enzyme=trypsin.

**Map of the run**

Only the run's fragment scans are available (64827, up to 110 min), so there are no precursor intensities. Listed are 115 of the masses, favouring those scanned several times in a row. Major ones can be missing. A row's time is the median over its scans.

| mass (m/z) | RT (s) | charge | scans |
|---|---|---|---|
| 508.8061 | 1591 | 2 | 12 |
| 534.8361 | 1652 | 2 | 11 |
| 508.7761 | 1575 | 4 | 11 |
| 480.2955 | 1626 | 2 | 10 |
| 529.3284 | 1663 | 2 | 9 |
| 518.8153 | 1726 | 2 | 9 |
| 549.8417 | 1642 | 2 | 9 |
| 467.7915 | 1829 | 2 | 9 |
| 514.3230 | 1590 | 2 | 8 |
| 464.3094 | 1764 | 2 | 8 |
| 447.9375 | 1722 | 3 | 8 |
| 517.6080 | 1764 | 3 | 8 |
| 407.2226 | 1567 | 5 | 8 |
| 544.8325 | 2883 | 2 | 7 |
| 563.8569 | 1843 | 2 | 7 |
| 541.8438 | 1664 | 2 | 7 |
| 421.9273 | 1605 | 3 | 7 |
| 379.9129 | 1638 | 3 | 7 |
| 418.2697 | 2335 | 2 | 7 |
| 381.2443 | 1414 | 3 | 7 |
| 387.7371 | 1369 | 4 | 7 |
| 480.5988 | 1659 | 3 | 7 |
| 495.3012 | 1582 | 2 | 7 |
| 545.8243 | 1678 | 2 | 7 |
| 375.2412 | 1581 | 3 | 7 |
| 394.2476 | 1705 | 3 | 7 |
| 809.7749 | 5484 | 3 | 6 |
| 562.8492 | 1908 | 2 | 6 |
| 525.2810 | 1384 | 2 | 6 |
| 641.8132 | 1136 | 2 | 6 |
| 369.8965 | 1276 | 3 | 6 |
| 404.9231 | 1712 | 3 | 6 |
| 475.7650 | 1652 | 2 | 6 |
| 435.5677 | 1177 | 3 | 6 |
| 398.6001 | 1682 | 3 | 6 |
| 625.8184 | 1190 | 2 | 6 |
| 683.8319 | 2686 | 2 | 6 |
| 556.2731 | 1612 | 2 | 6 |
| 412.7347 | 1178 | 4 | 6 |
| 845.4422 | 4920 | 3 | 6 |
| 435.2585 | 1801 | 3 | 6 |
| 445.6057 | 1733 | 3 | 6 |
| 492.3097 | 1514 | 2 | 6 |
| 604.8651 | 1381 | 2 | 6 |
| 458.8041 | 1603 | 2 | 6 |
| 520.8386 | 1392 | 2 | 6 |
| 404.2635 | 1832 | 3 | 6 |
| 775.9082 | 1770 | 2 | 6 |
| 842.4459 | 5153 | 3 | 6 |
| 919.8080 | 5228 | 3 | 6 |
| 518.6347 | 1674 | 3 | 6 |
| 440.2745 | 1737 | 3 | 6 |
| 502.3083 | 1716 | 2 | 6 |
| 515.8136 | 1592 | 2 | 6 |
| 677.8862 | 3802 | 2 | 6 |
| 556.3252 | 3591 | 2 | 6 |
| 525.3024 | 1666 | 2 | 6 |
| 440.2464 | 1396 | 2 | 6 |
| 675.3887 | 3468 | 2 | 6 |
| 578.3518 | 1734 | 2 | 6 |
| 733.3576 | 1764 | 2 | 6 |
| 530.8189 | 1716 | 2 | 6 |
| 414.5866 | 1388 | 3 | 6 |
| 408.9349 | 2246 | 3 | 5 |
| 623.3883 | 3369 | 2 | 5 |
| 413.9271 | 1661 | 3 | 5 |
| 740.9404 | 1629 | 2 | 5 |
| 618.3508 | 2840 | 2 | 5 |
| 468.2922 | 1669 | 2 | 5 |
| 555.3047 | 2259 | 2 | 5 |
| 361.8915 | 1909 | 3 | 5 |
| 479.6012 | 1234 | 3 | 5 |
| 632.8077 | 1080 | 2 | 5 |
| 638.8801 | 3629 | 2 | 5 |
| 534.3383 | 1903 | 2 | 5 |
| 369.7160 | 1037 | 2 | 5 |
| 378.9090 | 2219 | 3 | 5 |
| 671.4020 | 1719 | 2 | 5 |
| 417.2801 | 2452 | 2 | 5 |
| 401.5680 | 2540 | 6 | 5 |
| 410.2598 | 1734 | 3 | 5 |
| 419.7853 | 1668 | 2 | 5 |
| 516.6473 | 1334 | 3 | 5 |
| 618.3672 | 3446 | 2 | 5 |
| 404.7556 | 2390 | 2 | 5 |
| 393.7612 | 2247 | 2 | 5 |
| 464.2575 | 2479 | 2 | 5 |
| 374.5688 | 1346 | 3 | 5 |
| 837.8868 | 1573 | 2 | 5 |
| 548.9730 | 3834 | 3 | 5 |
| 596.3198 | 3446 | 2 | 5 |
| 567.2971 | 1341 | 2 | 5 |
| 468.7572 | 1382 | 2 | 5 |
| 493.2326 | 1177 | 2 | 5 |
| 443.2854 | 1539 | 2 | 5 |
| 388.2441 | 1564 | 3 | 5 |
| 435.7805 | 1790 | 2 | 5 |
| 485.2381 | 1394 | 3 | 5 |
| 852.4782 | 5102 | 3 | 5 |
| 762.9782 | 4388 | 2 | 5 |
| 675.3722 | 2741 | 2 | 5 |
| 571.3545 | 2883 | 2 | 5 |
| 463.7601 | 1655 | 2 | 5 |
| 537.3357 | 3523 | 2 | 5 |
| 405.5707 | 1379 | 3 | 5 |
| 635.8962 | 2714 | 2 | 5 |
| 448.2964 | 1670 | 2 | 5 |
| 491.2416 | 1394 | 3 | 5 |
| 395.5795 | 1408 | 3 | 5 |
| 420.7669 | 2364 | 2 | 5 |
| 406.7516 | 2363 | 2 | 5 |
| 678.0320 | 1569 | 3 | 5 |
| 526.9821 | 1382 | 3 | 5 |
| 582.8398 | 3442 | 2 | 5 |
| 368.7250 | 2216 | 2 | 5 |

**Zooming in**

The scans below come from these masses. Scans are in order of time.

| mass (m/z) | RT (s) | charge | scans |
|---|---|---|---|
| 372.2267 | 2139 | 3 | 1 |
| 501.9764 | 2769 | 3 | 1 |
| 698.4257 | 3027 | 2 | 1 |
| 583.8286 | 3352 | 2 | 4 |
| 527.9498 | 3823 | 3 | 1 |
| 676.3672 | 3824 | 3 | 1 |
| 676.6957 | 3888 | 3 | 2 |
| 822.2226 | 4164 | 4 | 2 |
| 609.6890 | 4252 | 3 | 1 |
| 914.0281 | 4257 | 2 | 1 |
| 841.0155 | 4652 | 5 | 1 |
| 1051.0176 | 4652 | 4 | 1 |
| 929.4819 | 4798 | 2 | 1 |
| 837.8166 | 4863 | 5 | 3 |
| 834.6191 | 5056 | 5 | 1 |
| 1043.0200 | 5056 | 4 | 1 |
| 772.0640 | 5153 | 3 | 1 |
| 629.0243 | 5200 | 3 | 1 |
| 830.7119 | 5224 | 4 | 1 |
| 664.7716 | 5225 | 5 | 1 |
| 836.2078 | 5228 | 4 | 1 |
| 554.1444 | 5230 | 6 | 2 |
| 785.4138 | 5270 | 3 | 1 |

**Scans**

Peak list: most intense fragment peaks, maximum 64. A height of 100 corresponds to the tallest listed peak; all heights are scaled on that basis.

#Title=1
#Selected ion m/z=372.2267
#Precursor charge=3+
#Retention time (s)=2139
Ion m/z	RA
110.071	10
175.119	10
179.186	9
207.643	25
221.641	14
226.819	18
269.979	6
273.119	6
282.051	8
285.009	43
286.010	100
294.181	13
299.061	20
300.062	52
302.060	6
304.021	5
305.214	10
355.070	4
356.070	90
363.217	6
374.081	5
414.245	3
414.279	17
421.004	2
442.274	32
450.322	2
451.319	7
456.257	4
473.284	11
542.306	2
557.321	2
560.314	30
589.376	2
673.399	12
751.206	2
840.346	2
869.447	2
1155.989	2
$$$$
Best candidate: [+304.2071]-HLSNALR - 80%; [+304.2071]-HISNAIR - 15%
These differ only by I and L, which have the same mass.
Peak identities, taking the likeliest candidate: y1 +R = 175.119, y4 +NAL = 473.284, y5 +S = 560.314, y6 +L = 673.399, b1 +[+304.2071]-H = 442.274, b1++ = 221.641, y4-NH3 = 456.257, y5-H2O = 542.306, a1 = 414.279, internal SNA = 273.119, H immonium = 110.071, cleaved tag = 305.214

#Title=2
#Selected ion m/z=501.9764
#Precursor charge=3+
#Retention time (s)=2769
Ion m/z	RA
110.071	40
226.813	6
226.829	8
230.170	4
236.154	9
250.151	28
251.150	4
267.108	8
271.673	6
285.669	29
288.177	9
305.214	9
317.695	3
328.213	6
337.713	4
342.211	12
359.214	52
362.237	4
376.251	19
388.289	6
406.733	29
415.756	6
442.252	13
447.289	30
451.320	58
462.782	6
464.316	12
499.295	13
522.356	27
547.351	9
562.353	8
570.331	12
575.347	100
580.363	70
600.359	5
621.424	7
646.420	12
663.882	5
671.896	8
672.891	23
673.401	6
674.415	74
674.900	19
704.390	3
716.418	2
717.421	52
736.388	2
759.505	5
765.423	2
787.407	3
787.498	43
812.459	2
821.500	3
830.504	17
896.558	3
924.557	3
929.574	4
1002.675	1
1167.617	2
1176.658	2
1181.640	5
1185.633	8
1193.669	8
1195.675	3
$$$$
Best candidate: [+304.2071]-AAQVLHEK[+304.2071] - 99%
Peak identities: y1 +K[+304.2071] = 451.320, y2 +E = 580.363, y3 +H = 717.421, y3++ = 359.214, y4 +L = 830.504, y4++ = 415.756, y5 +V = 929.574, b1 +[+304.2071]-A = 376.251, b2 +A = 447.289, b3 +Q = 575.347, b4 +V = 674.415, b5 +L = 787.498, b6 +H = 924.557, b6++ = 462.782, y2-H2O = 562.353, a3 = 547.351, a4 = 646.420, a5 = 759.505, a6 = 896.558, internal LH = 251.150, internal HE = 267.108, H immonium = 110.071, cleaved tag = 305.214

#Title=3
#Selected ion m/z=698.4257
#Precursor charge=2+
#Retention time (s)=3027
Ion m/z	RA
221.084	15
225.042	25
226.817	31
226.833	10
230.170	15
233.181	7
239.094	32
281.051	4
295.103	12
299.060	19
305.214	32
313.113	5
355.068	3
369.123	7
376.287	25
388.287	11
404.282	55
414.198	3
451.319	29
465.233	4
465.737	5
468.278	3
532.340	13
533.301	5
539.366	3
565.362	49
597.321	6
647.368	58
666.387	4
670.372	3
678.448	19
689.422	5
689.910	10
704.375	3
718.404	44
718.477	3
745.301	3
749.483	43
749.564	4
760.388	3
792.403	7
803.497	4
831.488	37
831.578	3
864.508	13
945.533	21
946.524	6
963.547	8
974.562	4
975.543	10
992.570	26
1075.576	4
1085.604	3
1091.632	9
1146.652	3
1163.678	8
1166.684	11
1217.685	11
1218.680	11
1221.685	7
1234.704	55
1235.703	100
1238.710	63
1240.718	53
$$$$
Best candidate: [+304.2071]-VQDAINK[+304.2071] - 99%
Peak identities: y1 +K[+304.2071] = 451.319, y2 +N = 565.362, y3 +I = 678.448, y4 +A = 749.483, y5 +D = 864.508, y6 +Q = 992.570, b1 +[+304.2071]-V = 404.282, b2 +Q = 532.340, b3 +D = 647.368, b4 +A = 718.404, b5 +I = 831.488, b6 +N = 945.533, y6-H2O = 974.562, y6-NH3 = 975.543, a1 = 376.287, a5 = 803.497, parent-H2O++ = 689.422, parent-NH3++ = 689.910, internal DAIN = 414.198, cleaved tag = 305.214

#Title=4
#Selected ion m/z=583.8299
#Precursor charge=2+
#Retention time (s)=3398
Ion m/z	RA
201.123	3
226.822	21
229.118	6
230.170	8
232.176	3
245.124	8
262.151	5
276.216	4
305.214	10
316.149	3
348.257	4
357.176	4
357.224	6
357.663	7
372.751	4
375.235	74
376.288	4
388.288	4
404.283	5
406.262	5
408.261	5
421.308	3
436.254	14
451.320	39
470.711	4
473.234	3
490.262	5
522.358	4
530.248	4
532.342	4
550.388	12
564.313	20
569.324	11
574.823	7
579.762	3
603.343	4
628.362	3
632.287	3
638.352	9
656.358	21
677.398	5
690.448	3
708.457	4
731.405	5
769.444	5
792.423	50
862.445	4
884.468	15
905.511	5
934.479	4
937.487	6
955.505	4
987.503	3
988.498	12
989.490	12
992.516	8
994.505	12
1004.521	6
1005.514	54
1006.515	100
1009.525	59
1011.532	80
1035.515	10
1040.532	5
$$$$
Best candidate: [+304.2071]-MQLDISR - 99%
Peak identities: y2 +SR = 262.151, y3 +I = 375.235, y4 +D = 490.262, y5 +L = 603.343, y6 +Q = 731.405, b1 +[+304.2071]-M = 436.254, b2 +Q = 564.313, b3 +L = 677.398, b4 +D = 792.423, b5 +I = 905.511, y2-NH3 = 245.124, y3-H2O = 357.224, y4-NH3 = 473.234, a1 = 408.261, parent-H2O++ = 574.823, internal DIS = 316.149, internal QLD = 357.176, cleaved tag = 305.214
Probably co-isolated: [+304.2071]-TYSLDASGTVK[+304.2071], 3+, precursor 584.00. Ions: y1 = 451.320, y2 = 550.388, b2 = 569.324, b3 = 656.358, y4 = 708.457, b4 = 769.444, b5 = 884.468, b6 = 955.505

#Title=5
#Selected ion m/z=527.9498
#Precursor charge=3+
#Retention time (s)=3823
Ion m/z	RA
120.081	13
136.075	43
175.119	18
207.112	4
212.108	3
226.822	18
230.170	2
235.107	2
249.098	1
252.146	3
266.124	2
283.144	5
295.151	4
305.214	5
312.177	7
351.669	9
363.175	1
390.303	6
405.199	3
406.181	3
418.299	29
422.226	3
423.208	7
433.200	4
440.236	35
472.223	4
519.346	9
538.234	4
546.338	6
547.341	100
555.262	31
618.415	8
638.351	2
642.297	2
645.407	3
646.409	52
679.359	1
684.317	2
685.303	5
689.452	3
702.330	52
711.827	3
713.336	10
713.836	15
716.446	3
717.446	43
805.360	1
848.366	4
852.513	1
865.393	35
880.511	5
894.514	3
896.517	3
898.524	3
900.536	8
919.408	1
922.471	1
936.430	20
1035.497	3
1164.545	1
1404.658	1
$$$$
Best candidate: [+304.2071]-LEVAYFDQHR - 99%
Peak identities: y1 +R = 175.119, y2 +H = 312.177, y3 +Q = 440.236, y4 +D = 555.262, y5 +F = 702.330, y5++ = 351.669, y6 +Y = 865.393, y6++ = 433.200, y7 +A = 936.430, y8 +V = 1035.497, y9 +E = 1164.545, b1 +[+304.2071]-L = 418.299, b2 +E = 547.341, b3 +V = 646.409, b4 +A = 717.446, b5 +Y = 880.511, y2-NH3 = 295.151, y3-H2O = 422.226, y3-NH3 = 423.208, y3-NH3++ = 212.108, y4-NH3 = 538.234, y5-H2O = 684.317, y5-NH3 = 685.303, y6-NH3 = 848.366, y7-NH3 = 919.408, a1 = 390.303, a2 = 519.346, a3 = 618.415, a4 = 689.452, a5 = 852.513, internal AY-CO = 207.112, internal AY = 235.107, internal QH = 266.124, F immonium = 120.081, Y immonium = 136.075, cleaved tag = 305.214

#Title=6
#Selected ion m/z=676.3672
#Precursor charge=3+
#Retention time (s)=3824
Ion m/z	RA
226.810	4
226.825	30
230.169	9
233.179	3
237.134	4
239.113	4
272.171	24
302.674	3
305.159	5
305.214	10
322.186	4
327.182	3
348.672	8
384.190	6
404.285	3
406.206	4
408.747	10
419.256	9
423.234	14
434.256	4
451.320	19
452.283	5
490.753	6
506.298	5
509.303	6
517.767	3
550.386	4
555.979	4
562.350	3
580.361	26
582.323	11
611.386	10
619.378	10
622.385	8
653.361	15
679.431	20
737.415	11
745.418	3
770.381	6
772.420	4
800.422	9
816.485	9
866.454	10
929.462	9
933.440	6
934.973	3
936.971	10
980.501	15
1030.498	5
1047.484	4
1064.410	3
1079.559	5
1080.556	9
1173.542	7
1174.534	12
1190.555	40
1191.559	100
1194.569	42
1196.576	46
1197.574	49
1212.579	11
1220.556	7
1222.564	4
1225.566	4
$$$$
Best candidate: [+304.2071]-FGINENMTHVEK[+304.2071] - 99%
Peak identities: y1 +K[+304.2071] = 451.320, y2 +E = 580.361, y3 +V = 679.431, y4 +H = 816.485, y4++ = 408.747, b1 +[+304.2071]-F = 452.283, b2 +G = 509.303, b3 +I = 622.385, y2-H2O = 562.350, b8-NH3 = 1194.569, cleaved tag = 305.214
Probably co-isolated: [+304.2071]-NYAFETFR, 2+, precursor 676.35. Ions: y2 = 322.186, y3 = 423.234, b2 = 582.323, b3 = 653.361, y6 = 770.381, b4 = 800.422, b5 = 929.462, y7 = 933.440

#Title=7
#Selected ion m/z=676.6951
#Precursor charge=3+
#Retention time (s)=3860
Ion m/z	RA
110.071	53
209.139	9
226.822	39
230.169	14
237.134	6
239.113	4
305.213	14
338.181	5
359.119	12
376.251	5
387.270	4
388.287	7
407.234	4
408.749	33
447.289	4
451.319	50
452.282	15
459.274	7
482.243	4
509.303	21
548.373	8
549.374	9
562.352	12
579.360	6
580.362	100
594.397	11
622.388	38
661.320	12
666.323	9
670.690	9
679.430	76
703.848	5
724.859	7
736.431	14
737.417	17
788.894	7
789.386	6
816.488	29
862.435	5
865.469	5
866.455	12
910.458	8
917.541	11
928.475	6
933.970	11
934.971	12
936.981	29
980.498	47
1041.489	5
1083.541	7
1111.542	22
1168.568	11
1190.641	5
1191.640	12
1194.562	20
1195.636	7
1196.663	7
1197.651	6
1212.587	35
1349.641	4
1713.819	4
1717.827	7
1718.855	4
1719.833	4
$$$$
Relative to scan 6, this peptide measures about 0.98 Da heavier. Recurring here: scan 6's b1, b2, b3, y1, y2, y3, y4 and y4++.
Best candidate: [+304.2071]-FGINEN[+0.9840]MTHVEK[+304.2071] - 75%; [+304.2071]-FGIN[+0.9840]ENMTHVEK[+304.2071] - 25%
The fragments leave the site open.
Peak identities, taking the likeliest candidate: y1 +K[+304.2071] = 451.319, y2 +E = 580.362, y3 +V = 679.430, y4 +H = 816.488, y4++ = 408.749, y5 +T = 917.541, y5++ = 459.274, y9++ = 703.848, y11++ +GI = 788.894, b1 +[+304.2071]-F = 452.282, b2 +G = 509.303, b3 +I = 622.388, b4 +N = 736.431, b5 +E = 865.469, b6 +N[+0.9840] = 980.498, b7 +M = 1111.542, b8 +T = 1212.587, b9 +H = 1349.641, b10++ +V = 724.859, b11++ +E = 789.386, y2-H2O = 562.352, b9-H2O++ = 666.323, a3 = 594.397, a7 = 1083.541, parent-H2O+++ = 670.690, internal HV-CO = 209.139, internal HV = 237.134, internal TH = 239.113, internal THV = 338.181, internal NEN[+0.9840] = 359.119, H immonium = 110.071, cleaved tag = 305.213

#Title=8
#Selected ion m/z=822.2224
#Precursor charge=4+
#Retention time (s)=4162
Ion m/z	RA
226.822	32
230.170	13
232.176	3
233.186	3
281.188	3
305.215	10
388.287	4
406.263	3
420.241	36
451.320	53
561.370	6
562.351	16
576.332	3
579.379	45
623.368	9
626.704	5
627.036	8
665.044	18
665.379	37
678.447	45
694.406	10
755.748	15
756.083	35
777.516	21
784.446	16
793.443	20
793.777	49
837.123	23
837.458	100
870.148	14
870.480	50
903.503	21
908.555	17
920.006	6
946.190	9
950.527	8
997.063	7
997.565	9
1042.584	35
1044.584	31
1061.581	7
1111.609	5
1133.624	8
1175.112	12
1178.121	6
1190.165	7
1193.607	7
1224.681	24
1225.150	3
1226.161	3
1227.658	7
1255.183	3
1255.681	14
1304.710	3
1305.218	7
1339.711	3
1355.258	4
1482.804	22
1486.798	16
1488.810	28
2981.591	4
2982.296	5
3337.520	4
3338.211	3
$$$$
Best candidate: [+304.2071]-TQGVELEIRK[+304.2071]DDGNTIMVVQK[+304.2071] - 99%
Peak identities: y1 +K[+304.2071] = 451.320, y2 +Q = 579.379, y3 +V = 678.447, y4 +V = 777.516, y5 +M = 908.555, b1 +[+304.2071]-T = 406.263, b7 = 1061.581, b11+++ = 626.704, b12++ +D = 997.063, b12+++ = 665.044, b15+++ +GNT = 755.748, b16+++ +I = 793.443, b17++ +M = 1255.183, b17+++ = 837.123, b18++ +V = 1304.710, b18+++ = 870.148, y2-H2O = 561.370, y2-NH3 = 562.351, cleaved tag = 305.215, b11+++ isotope = 627.036, b12+++ isotope = 665.379, b15+++ isotope = 756.083, b16+++ isotope = 793.777, b12++ isotope = 997.565, b18++ isotope = 1305.218

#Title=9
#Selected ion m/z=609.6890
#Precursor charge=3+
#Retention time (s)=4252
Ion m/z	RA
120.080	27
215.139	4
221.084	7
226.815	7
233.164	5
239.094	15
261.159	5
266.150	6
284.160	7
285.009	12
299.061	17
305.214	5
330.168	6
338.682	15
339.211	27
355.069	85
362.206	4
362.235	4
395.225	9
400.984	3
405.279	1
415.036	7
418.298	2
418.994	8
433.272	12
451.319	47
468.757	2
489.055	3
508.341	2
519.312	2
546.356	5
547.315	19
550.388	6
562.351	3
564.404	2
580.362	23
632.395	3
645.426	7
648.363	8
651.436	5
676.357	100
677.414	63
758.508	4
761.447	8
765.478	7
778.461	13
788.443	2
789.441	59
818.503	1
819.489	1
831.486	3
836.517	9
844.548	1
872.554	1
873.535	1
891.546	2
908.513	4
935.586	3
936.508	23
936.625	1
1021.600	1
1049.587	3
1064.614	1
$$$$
Best candidate: [+304.2071]-GANEIFLTPEK[+304.2071] - 99%
Peak identities: y1 +K[+304.2071] = 451.319, y2 +E = 580.362, y3 +P = 677.414, y3++ = 339.211, y4 +T = 778.461, y5 +L = 891.546, b1 +[+304.2071]-G = 362.235, b2 +A = 433.272, b3 +N = 547.315, b4 +E = 676.357, b5 +I = 789.441, b6 +F = 936.508, b7 +L = 1049.587, y2-H2O = 562.351, y5-H2O = 873.535, a2 = 405.279, a4 = 648.363, a5 = 761.447, a6 = 908.513, a7 = 1021.600, internal LT = 215.139, internal IF-CO = 233.164, internal IF = 261.159, internal FLT = 362.206, F immonium = 120.080, cleaved tag = 305.214

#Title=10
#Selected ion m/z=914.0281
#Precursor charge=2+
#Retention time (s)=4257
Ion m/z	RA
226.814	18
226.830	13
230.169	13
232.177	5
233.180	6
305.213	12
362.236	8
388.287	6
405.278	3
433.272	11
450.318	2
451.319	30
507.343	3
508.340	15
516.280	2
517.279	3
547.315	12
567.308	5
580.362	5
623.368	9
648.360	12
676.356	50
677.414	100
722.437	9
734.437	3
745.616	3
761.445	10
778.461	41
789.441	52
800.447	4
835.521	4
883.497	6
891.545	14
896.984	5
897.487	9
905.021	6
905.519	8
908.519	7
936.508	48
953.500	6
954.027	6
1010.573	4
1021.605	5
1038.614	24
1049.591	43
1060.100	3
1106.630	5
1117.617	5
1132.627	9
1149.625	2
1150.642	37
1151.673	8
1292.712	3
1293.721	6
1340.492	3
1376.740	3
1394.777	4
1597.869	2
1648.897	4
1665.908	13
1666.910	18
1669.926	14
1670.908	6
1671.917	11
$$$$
Same neutral mass as scan 9, in a different charge state and at about the same time. The peaks in common include scan 9's b5, b6, b7, y1, y2, y3, y4 and y5.
Best candidate: [+304.2071]-GANEIFLTPEK[+304.2071] - 99%
Peak identities: y1 +K[+304.2071] = 451.319, y2 +E = 580.362, y3 +P = 677.414, y4 +T = 778.461, y5 +L = 891.545, y6 +F = 1038.614, y9 +NEI = 1394.777, b1 +[+304.2071]-G = 362.236, b2 +A = 433.272, b3 +N = 547.315, b4 +E = 676.356, b5 +I = 789.441, b6 +F = 936.508, b7 +L = 1049.591, b8 +T = 1150.642, b10 +PE = 1376.740, b8-H2O = 1132.627, a2 = 405.278, a4 = 648.360, a5 = 761.445, a6 = 908.519, a7 = 1021.605, parent-H2O++ = 905.021, parent-NH3++ = 905.519, cleaved tag = 305.213

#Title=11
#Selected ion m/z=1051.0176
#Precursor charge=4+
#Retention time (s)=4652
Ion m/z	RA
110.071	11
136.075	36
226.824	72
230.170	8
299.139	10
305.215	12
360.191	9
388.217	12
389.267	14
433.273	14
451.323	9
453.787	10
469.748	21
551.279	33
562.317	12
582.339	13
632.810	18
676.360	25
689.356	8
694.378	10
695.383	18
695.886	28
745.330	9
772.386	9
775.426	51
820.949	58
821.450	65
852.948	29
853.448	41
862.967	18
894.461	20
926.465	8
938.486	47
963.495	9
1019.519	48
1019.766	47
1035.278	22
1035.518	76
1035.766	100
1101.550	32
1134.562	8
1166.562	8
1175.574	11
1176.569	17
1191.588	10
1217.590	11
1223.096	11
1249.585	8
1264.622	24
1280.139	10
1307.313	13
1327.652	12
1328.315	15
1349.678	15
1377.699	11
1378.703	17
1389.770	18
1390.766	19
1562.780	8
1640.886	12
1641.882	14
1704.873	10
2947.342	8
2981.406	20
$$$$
Best candidate: [+304.2071]-QENVYYYITTLNENYHM[+15.9949]PAM[+15.9949]PEGAEEGIRK[+304.2071] - 99%
Peak identities: y1 +K[+304.2071] = 451.323, y4++ +GIR = 389.267, y5++ +E = 453.787, y8++ +GAE = 582.339, y10 +PE = 1389.770, y10++ = 695.383, y13 +PAM[+15.9949] = 1704.873, y13++ = 852.948, y14++ +M[+15.9949] = 926.465, b1 +[+304.2071]-Q = 433.273, b2 +E = 562.317, b3 +N = 676.360, b4 +V = 775.426, b5 +Y = 938.486, b6 +Y = 1101.550, b7 +Y = 1264.622, b8 +I = 1377.699, b16++ = 1175.574, y13-CH4SO = 1640.886, y13-CH4SO++ = 820.949, y14-CH4SO++ = 894.461, b10-NH3 = 1562.780, b16-H2O++ = 1166.562, H immonium = 110.071, Y immonium = 136.075, cleaved tag = 305.215, y10++ isotope = 695.886, y13-CH4SO++ isotope = 821.450, y13++ isotope = 853.448, b8 isotope = 1378.703, y10 isotope = 1390.766, y13-CH4SO isotope = 1641.882

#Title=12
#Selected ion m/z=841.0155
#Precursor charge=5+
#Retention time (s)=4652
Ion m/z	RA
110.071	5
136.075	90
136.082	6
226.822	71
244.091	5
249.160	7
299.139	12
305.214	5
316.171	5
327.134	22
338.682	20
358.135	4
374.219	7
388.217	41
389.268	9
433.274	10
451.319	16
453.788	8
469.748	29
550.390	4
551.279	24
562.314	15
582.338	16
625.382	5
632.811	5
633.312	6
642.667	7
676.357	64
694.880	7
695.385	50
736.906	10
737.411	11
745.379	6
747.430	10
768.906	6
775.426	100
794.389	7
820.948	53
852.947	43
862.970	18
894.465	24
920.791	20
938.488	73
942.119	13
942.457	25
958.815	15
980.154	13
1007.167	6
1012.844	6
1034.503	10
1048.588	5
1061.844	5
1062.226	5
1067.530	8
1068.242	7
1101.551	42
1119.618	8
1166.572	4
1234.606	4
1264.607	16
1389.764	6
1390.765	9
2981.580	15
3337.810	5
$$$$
Same neutral mass as scan 11, in a different charge state and at about the same time. Shared peaks include scan 11's b7, y1, y4++, y5++, y8++, y10, y10++ and y13++.
Best candidate: [+304.2071]-QENVYYYITTLNENYHM[+15.9949]PAM[+15.9949]PEGAEEGIRK[+304.2071] - 99%
Peak identities: y1 +K[+304.2071] = 451.319, y4++ +GIR = 389.268, y5++ +E = 453.788, y8++ +GAE = 582.338, y10 +PE = 1389.764, y10++ = 695.385, y11++ +M[+15.9949] = 768.906, y13++ +PA = 852.947, y22+++ = 942.119, b1 +[+304.2071]-Q = 433.274, b2 +E = 562.314, b3 +N = 676.357, b4 +V = 775.426, b5 +Y = 938.488, b6 +Y = 1101.551, b7 +Y = 1264.607, y11-CH4SO++ = 736.906, y13-CH4SO++ = 820.948, y16-H2O++ = 1067.530, a4 = 747.430, internal EN = 244.091, internal YY-CO = 299.139, internal YY = 327.134, internal NEN = 358.135, H immonium = 110.071, Y immonium = 136.075, cleaved tag = 305.214, y11-CH4SO++ isotope = 737.411, y22+++ isotope = 942.457, y10 isotope = 1390.765

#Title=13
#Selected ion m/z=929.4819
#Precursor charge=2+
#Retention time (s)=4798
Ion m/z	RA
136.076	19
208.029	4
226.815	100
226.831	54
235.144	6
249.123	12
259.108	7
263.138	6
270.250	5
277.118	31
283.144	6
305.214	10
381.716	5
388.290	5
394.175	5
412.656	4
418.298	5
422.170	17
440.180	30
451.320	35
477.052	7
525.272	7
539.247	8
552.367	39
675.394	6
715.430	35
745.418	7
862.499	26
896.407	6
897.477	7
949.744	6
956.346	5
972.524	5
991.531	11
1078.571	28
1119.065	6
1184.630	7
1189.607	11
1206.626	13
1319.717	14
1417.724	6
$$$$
Best candidate: EFYVLQSEFYTK[+304.2071] - 99%
Peak identities: y1 +K[+304.2071] = 451.320, y2 +T = 552.367, y3 +Y = 715.430, y4 +F = 862.499, y5 +E = 991.531, y6 +S = 1078.571, y7 +Q = 1206.626, y8 +L = 1319.717, b2 +EF = 277.118, b3 +Y = 440.180, b4 +V = 539.247, y7-NH3 = 1189.607, b2-H2O = 259.108, b3-H2O = 422.170, a2 = 249.123, internal YV-CO = 235.144, internal YV = 263.138, Y immonium = 136.076, cleaved tag = 305.214

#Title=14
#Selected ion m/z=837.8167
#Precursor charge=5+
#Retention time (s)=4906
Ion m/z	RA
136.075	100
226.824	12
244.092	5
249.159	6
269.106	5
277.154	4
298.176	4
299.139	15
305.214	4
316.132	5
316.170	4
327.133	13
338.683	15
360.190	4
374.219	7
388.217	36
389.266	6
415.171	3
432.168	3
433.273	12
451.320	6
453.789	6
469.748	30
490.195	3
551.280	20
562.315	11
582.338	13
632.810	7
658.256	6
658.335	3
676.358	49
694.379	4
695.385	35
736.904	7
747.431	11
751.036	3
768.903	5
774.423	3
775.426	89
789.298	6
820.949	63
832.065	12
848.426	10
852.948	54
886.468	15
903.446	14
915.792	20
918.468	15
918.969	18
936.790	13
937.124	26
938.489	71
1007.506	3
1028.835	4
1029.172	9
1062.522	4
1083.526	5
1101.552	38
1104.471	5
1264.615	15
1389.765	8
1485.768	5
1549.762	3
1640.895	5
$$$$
Compared with scan 12, the neutral mass is about 15.99 Da lighter. The peaks in common include that scan's y1, y4++, y5++, y8++, y10, y10++, y11++ and y13++. Shifted by that mass, divided by the ion's charge: scan 12's y22+++ to 936.790.
Best candidate: [+304.2071]-QENVYYYITTLNENYHMPAM[+15.9949]PEGAEEGIRK[+304.2071] - 99%
Peak identities: y1 +K[+304.2071] = 451.320, y4++ +GIR = 389.266, y5++ +E = 453.789, y8++ +GAE = 582.338, y10 +PE = 1389.765, y10++ = 695.385, y11++ +M[+15.9949] = 768.903, y13++ +PA = 852.948, y14++ +M = 918.468, y15+++ +H = 658.335, y22+++ = 936.790, y24+++ +YI = 1028.835, b1 +[+304.2071]-Q = 433.273, b2 +E = 562.315, b3 +N = 676.358, b4 +V = 775.426, b5 +Y = 938.489, b6 +Y = 1101.552, b7 +Y = 1264.615, y11-CH4SO++ = 736.904, y13-CH4SO = 1640.895, y13-CH4SO++ = 820.949, y14-CH4SO++ = 886.468, a4 = 747.431, internal EN = 244.092, internal YI-CO = 249.159, internal HM = 269.106, internal YI = 277.154, internal YY-CO = 299.139, internal PAM[+15.9949] = 316.132, internal YY = 327.133, internal NYH = 415.171, internal YHM = 432.168, internal YYY = 490.195, Y immonium = 136.075, cleaved tag = 305.214, y14++ isotope = 918.969, y22+++ isotope = 937.124, y24+++ isotope = 1029.172

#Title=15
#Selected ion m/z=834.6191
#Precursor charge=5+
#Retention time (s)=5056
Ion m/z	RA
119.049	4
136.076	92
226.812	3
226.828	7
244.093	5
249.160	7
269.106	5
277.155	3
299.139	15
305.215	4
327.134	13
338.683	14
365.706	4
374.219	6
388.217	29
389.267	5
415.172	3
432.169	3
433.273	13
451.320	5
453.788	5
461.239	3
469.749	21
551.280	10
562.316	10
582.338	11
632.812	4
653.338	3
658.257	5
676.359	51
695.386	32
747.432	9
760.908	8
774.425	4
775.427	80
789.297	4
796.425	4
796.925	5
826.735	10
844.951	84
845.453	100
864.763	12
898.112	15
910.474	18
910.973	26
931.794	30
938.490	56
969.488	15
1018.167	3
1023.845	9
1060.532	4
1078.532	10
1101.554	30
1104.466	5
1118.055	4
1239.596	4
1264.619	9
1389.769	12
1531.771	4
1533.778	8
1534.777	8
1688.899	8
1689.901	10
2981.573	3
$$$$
Compared with scan 14, this peptide measures about 15.99 Da lighter. Shared peaks include that scan's b6, b7, y1, y4++, y5++, y8++, y10 and y10++. Moved by the same mass, divided by the ion's charge: that scan's y11++ to 760.908, y13++ to 844.951, y14++ to 910.474.
Best candidate: [+304.2071]-QENVYYYITTLNENYHMPAMPEGAEEGIRK[+304.2071] - 99%
Peak identities: y1 +K[+304.2071] = 451.320, y4++ +GIR = 389.267, y5++ +E = 453.788, y8++ +GAE = 582.338, y10 +PE = 1389.769, y10++ = 695.386, y11++ +M = 760.908, y12++ +A = 796.425, y13 +P = 1688.899, y13++ = 844.951, y14++ +M = 910.474, y16++ +YH = 1060.532, b1 +[+304.2071]-Q = 433.273, b2 +E = 562.316, b3 +N = 676.359, b4 +V = 775.427, b5 +Y = 938.490, b6 +Y = 1101.554, b7 +Y = 1264.619, a4 = 747.432, internal EN = 244.093, internal YI-CO = 249.160, internal HM = 269.106, internal YI = 277.155, internal YY-CO = 299.139, internal YY = 327.134, internal NYH = 415.172, internal YHM = 432.169, Y immonium = 136.076, cleaved tag = 305.215, y12++ isotope = 796.925, y13++ isotope = 845.453, y14++ isotope = 910.973, y13 isotope = 1689.901

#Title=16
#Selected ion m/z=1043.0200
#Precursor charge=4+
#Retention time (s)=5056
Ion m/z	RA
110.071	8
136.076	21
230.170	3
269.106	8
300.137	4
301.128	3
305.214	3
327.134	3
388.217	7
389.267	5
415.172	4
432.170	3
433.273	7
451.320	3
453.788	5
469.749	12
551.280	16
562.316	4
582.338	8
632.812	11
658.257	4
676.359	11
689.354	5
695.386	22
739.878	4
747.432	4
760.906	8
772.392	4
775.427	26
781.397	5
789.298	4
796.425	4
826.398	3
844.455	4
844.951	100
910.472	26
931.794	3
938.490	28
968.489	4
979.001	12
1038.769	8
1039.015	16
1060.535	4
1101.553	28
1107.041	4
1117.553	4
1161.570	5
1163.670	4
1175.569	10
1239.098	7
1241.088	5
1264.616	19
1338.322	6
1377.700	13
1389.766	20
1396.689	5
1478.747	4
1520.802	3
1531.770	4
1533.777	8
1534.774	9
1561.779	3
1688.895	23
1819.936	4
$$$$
The same neutral mass as scan 15, at another charge and at about the same time. Shared peaks include scan 15's y10, y10++, y11++, y12++, y13, y13++, y14++ and y16++.
Best candidate: [+304.2071]-QENVYYYITTLNENYHMPAMPEGAEEGIRK[+304.2071] - 99%
Peak identities: y1 +K[+304.2071] = 451.320, y4++ +GIR = 389.267, y5++ +E = 453.788, y8 +GAE = 1163.670, y8++ = 582.338, y10 +PE = 1389.766, y10++ = 695.386, y11 +M = 1520.802, y11++ = 760.906, y12++ +A = 796.425, y13 +P = 1688.895, y13++ = 844.951, y14 +M = 1819.936, y14++ = 910.472, y15++ +H = 979.001, y16++ +Y = 1060.535, y17++ +N = 1117.553, y19++ +NE = 1239.098, y19+++ = 826.398, y22++ +TTL = 1396.689, b1 +[+304.2071]-Q = 433.273, b2 +E = 562.316, b3 +N = 676.359, b4 +V = 775.427, b5 +Y = 938.490, b6 +Y = 1101.553, b7 +Y = 1264.616, b8 +I = 1377.700, b9 +T = 1478.747, b16++ = 1175.569, b17++ +M = 1241.088, b10-H2O = 1561.779, a4 = 747.432, parent-NH3++++ = 1038.769, internal HM = 269.106, internal MPA = 300.137, internal YH = 301.128, internal YY = 327.134, internal NYH = 415.172, internal YHM = 432.170, H immonium = 110.071, Y immonium = 136.076, cleaved tag = 305.214, parent-NH3++++ isotope = 1039.015

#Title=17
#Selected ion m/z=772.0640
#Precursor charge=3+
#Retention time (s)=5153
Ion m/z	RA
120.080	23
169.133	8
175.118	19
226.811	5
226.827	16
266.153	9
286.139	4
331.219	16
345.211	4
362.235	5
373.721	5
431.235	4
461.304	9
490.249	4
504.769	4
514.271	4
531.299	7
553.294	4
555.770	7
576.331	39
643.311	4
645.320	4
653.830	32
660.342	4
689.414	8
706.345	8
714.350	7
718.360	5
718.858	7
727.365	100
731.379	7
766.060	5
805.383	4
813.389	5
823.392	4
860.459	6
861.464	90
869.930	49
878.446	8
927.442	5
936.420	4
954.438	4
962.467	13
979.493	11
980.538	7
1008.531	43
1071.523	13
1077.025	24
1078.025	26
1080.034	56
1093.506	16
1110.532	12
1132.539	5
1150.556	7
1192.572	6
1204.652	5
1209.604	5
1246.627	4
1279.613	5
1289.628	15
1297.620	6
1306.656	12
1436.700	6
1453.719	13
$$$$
Best candidate: [+304.2071]-GVDLGDFPVMTFAEAERR - 99%
Peak identities: y1 +R = 175.118, y2 +R = 331.219, y4 +AE = 531.299, y4++ = 266.153, y5 +E = 660.342, y6 +A = 731.379, y7 +F = 878.446, y8 +T = 979.493, y8++ = 490.249, y9 +M = 1110.532, y9++ = 555.770, y10 +V = 1209.604, y11 +P = 1306.656, y11++ = 653.830, y12 +F = 1453.719, y12++ = 727.365, y14++ +GD = 813.389, y15++ +L = 869.930, y16++ +D = 927.442, b1 +[+304.2071]-G = 362.235, b2 +V = 461.304, b3 +D = 576.331, b4 +L = 689.414, b6 +GD = 861.464, b7 +F = 1008.531, b9 +PV = 1204.652, y4-NH3 = 514.271, y5-NH3 = 643.311, y6-NH3 = 714.350, y8-NH3 = 962.467, y9-NH3 = 1093.506, y10-NH3 = 1192.572, y11-NH3 = 1289.628, y11-NH3++ = 645.320, y12-NH3 = 1436.700, y12-H2O++ = 718.360, y12-NH3++ = 718.858, a7 = 980.538, parent-H2O+++ = 766.060, internal DLG = 286.139, F immonium = 120.080

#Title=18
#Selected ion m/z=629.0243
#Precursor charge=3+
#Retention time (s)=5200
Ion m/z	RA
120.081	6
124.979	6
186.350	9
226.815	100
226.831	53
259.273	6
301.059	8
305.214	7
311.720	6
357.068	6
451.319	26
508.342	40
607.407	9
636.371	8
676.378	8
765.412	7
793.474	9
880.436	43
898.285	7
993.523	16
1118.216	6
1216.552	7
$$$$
Best candidate: [+304.2071]-SMIQ[+0.9840]DLVGEVGK[+304.2071] - 99%
Peak identities: y1 +K[+304.2071] = 451.319, y2 +G = 508.342, y3 +V = 607.407, y5 +GE = 793.474, b3 +[+304.2071]-SMI = 636.371, b4 +Q[+0.9840] = 765.412, b5 +D = 880.436, b6 +L = 993.523, cleaved tag = 305.214

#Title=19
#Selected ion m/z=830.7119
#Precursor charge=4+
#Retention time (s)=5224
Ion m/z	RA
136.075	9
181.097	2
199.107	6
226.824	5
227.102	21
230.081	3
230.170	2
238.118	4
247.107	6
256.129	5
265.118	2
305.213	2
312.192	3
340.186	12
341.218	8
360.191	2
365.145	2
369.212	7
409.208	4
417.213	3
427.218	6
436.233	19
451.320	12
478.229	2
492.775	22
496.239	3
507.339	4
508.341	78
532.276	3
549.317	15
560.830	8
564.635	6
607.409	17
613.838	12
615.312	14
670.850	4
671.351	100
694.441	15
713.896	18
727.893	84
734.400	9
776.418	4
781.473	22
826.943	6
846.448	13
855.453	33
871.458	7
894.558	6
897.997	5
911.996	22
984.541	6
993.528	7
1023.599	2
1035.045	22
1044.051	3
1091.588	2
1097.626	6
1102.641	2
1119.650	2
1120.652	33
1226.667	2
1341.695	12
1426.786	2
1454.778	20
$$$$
Best candidate: [+304.2071]-GEATAHLIEDIPTGIYTIPEISSVGK[+304.2071] - 99%
Peak identities: y1 +K[+304.2071] = 451.320, y2 +G = 508.341, y3 +V = 607.409, y4 +S = 694.441, y5 +S = 781.473, y6 +I = 894.558, y7 +E = 1023.599, y8 +P = 1120.652, y8++ = 560.830, b5 = 734.400, b6 +H = 871.458, b6++ = 436.233, b7 +L = 984.541, b7++ = 492.775, b8 +I = 1097.626, b8++ = 549.317, b9 +E = 1226.667, b9++ = 613.838, b10 +D = 1341.695, b10++ = 671.351, b11 +I = 1454.778, b11++ = 727.893, b12++ +P = 776.418, b13++ +T = 826.943, b14++ +G = 855.453, b15++ +I = 911.996, b16++ +Y = 993.528, b17++ +T = 1044.051, y8-H2O = 1102.641, b14-H2O++ = 846.448, b17-H2O++ = 1035.045, b18-H2O++ = 1091.588, a11 = 1426.786, internal PT-H2O = 181.097, internal PT = 199.107, internal PE = 227.102, internal PTG-H2O = 238.118, internal YT-H2O = 247.107, internal PTG = 256.129, internal YT = 265.118, internal IPT = 312.192, internal IPE = 340.186, internal IPTG = 369.212, internal DIPT = 427.218, internal PTGIY = 532.276, Y immonium = 136.075, cleaved tag = 305.213

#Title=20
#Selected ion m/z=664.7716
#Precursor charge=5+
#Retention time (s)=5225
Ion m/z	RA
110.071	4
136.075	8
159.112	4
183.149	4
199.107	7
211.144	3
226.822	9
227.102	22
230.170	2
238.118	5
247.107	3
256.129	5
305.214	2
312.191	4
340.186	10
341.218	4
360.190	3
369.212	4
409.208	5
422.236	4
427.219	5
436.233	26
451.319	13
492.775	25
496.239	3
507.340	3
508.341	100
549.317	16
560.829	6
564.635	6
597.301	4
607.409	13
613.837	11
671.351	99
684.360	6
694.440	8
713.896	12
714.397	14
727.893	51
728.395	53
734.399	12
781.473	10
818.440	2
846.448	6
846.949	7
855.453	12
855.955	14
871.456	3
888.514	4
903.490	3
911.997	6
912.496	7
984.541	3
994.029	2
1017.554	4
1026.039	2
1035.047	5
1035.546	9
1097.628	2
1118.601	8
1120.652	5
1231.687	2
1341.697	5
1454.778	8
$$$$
Same neutral mass as scan 19, at another charge and at about the same time. Shared peaks include scan 19's b15++, y1, y2, y3, y4, y5, y8 and y8++.
Best candidate: [+304.2071]-GEATAHLIEDIPTGIYTIPEISSVGK[+304.2071] - 99%
Peak identities: y1 +K[+304.2071] = 451.319, y2 +G = 508.341, y3 +V = 607.409, y4 +S = 694.440, y5 +S = 781.473, y8 +PEI = 1120.652, y8++ = 560.829, b5 = 734.399, b6 +H = 871.456, b6++ = 436.233, b7 +L = 984.541, b7++ = 492.775, b8 +I = 1097.628, b8++ = 549.317, b9++ +E = 613.837, b10 +D = 1341.697, b10++ = 671.351, b11 +I = 1454.778, b11++ = 727.893, b14++ +PTG = 855.453, b15++ +I = 911.997, b14-H2O++ = 846.448, b17-H2O++ = 1035.047, internal IP-CO = 183.149, internal PT = 199.107, internal IP = 211.144, internal PE = 227.102, internal PTG-H2O = 238.118, internal PTG = 256.129, internal IPT = 312.191, internal IPE = 340.186, internal IPTG = 369.212, internal DIPT = 427.219, H immonium = 110.071, Y immonium = 136.075, cleaved tag = 305.214, b11++ isotope = 728.395, b14-H2O++ isotope = 846.949, b14++ isotope = 855.955, b15++ isotope = 912.496, b17-H2O++ isotope = 1035.546

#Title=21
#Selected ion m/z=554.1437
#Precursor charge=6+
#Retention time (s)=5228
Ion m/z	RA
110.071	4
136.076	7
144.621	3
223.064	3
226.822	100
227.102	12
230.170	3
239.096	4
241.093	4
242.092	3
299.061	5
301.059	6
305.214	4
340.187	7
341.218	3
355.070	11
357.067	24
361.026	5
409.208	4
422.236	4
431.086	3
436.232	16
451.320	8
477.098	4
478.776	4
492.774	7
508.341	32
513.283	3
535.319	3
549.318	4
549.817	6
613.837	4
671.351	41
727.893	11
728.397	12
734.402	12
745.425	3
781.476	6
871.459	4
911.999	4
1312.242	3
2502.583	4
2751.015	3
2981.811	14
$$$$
Same neutral mass as scan 19, at another charge and at about the same time. The peaks in common include scan 19's b8++, b9++, b10++, b11++, b15++, y1, y2 and y5.
Best candidate: [+304.2071]-GEATAHLIEDIPTGIYTIPEISSVGK[+304.2071] - 90%
Peak identities: y1 +K[+304.2071] = 451.320, y2 +G = 508.341, y5 +SSV = 781.476, b5 = 734.402, b6 +H = 871.459, b6++ = 436.232, b7++ +L = 492.774, b8++ +I = 549.318, b9++ +E = 613.837, b10++ +D = 671.351, b11++ +I = 727.893, b15++ = 911.999, internal IPE = 340.187, H immonium = 110.071, Y immonium = 136.076, cleaved tag = 305.214, b11++ isotope = 728.397

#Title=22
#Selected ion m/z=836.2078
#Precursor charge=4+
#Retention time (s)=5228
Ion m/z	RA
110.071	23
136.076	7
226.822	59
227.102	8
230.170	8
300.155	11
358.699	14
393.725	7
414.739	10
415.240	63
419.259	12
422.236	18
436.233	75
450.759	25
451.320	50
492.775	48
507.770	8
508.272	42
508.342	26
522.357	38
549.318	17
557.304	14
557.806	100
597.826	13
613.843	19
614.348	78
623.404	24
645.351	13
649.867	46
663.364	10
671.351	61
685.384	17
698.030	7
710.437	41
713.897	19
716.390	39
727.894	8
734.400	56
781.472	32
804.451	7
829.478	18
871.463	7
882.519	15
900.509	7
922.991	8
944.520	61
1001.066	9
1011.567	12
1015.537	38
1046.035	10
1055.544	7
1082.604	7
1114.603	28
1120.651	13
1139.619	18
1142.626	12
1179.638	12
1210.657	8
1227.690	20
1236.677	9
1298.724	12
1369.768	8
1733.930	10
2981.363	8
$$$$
Best candidate: [+304.2071]-GEATAHLIEDIPTGIYTIPEISSVGK[+304.2071] plus a sodium ion in place of a proton (+21.982 Da), site not determined - 40%
Peak identities: y1 +K[+304.2071] = 451.320, y2 +G = 508.342, y5 +SSV = 781.472, y8 +PE[+21.9819]I = 1142.626, y15++ = 944.520, y16++ +I = 1001.066, y19++ +IED = 1179.638, b4 = 663.364, b5 +A = 734.400, b6 +H = 871.463, b6++ = 436.233, b7++ +L = 492.775, b8++ +I = 549.318, b9++ +E = 613.843, b10++ +D = 671.351, b11++ +I = 727.894, b4-H2O = 645.351, b5-H2O = 716.390, parent+++ = 1114.603, H immonium = 110.071, Y immonium = 136.076

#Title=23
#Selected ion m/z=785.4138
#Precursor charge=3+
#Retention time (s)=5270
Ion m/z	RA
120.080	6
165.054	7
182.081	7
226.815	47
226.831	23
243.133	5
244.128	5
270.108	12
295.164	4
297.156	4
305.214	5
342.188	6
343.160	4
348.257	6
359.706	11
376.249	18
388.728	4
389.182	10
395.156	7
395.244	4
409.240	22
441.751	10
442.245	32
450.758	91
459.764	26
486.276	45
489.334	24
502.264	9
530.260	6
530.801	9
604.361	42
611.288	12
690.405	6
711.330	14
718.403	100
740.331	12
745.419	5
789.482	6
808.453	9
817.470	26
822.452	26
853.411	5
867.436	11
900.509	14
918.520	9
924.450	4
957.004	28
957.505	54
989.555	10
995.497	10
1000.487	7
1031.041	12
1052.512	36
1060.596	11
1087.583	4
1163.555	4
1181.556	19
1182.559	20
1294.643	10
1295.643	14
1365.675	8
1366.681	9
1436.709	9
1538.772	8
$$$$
Best candidate: [+304.2071]-ALDNVTAALEGQRPGDFLY - 99%
Peak identities: y1 +Y = 182.081, y2 +L = 295.164, y6 = 711.330, y7 +R = 867.436, y8 +Q = 995.497, y9 +G = 1052.512, y10 +E = 1181.556, y11 +L = 1294.643, y12 +A = 1365.675, y13 +A = 1436.709, b1 +[+304.2071]-A = 376.249, b2 +L = 489.334, b3 +D = 604.361, b4 +N = 718.403, b5 +V = 817.470, b6 +T = 918.520, b7 +A = 989.555, b8 +A = 1060.596, b13++ = 822.452, b16++ +PGD = 957.004, y10-H2O = 1163.555, y17-H2O++ = 924.450, b6-H2O = 900.509, a1 = 348.257, a4 = 690.405, a5 = 789.482, internal LE = 243.133, internal TAA = 244.128, internal PGD = 270.108, internal GQR = 342.188, internal LDN = 343.160, internal PGDFL = 530.260, F immonium = 120.080, cleaved tag = 305.214, b16++ isotope = 957.505, y10 isotope = 1182.559, y11 isotope = 1295.643, y12 isotope = 1366.681

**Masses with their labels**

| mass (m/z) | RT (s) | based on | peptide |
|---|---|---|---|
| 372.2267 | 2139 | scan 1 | [+304.2071]-HLSNALR (I or L uncertain) |
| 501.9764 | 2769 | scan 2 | [+304.2071]-AAQVLHEK[+304.2071] |
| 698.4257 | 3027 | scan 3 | [+304.2071]-VQDAINK[+304.2071] |
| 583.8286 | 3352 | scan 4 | [+304.2071]-MQLDISR |
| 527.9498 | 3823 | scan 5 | [+304.2071]-LEVAYFDQHR |
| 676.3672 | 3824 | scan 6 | [+304.2071]-FGINENMTHVEK[+304.2071] |
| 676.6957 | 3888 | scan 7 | [+304.2071]-FGINEN[+0.9840]MTHVEK[+304.2071] (site uncertain) |
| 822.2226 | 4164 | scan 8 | [+304.2071]-TQGVELEIRK[+304.2071]DDGNTIMVVQK[+304.2071] |
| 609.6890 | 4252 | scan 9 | [+304.2071]-GANEIFLTPEK[+304.2071] |
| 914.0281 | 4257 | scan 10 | [+304.2071]-GANEIFLTPEK[+304.2071] |
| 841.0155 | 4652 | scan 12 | [+304.2071]-QENVYYYITTLNENYHM[+15.9949]PAM[+15.9949]PEGAEEGIRK[+304.2071] |
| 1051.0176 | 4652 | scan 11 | [+304.2071]-QENVYYYITTLNENYHM[+15.9949]PAM[+15.9949]PEGAEEGIRK[+304.2071] |
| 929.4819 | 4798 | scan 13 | EFYVLQSEFYTK[+304.2071] |
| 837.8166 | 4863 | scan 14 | [+304.2071]-QENVYYYITTLNENYHMPAM[+15.9949]PEGAEEGIRK[+304.2071] |
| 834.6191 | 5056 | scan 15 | [+304.2071]-QENVYYYITTLNENYHMPAMPEGAEEGIRK[+304.2071] |
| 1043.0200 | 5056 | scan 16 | [+304.2071]-QENVYYYITTLNENYHMPAMPEGAEEGIRK[+304.2071] |
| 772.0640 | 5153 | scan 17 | [+304.2071]-GVDLGDFPVMTFAEAERR |
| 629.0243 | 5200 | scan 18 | [+304.2071]-SMIQ[+0.9840]DLVGEVGK[+304.2071] |
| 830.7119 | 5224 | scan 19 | [+304.2071]-GEATAHLIEDIPTGIYTIPEISSVGK[+304.2071] |
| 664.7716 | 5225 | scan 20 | [+304.2071]-GEATAHLIEDIPTGIYTIPEISSVGK[+304.2071] |
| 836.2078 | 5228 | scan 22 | [+304.2071]-GEATAHLIEDIPTGIYTIPEISSVGK[+304.2071] and a sodium ion in place of a proton (+21.982 Da), position not fixed by the fragments (only a guess) |
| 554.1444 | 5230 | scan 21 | [+304.2071]-GEATAHLIEDIPTGIYTIPEISSVGK[+304.2071] |
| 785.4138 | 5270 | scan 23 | [+304.2071]-ALDNVTAALEGQRPGDFLY |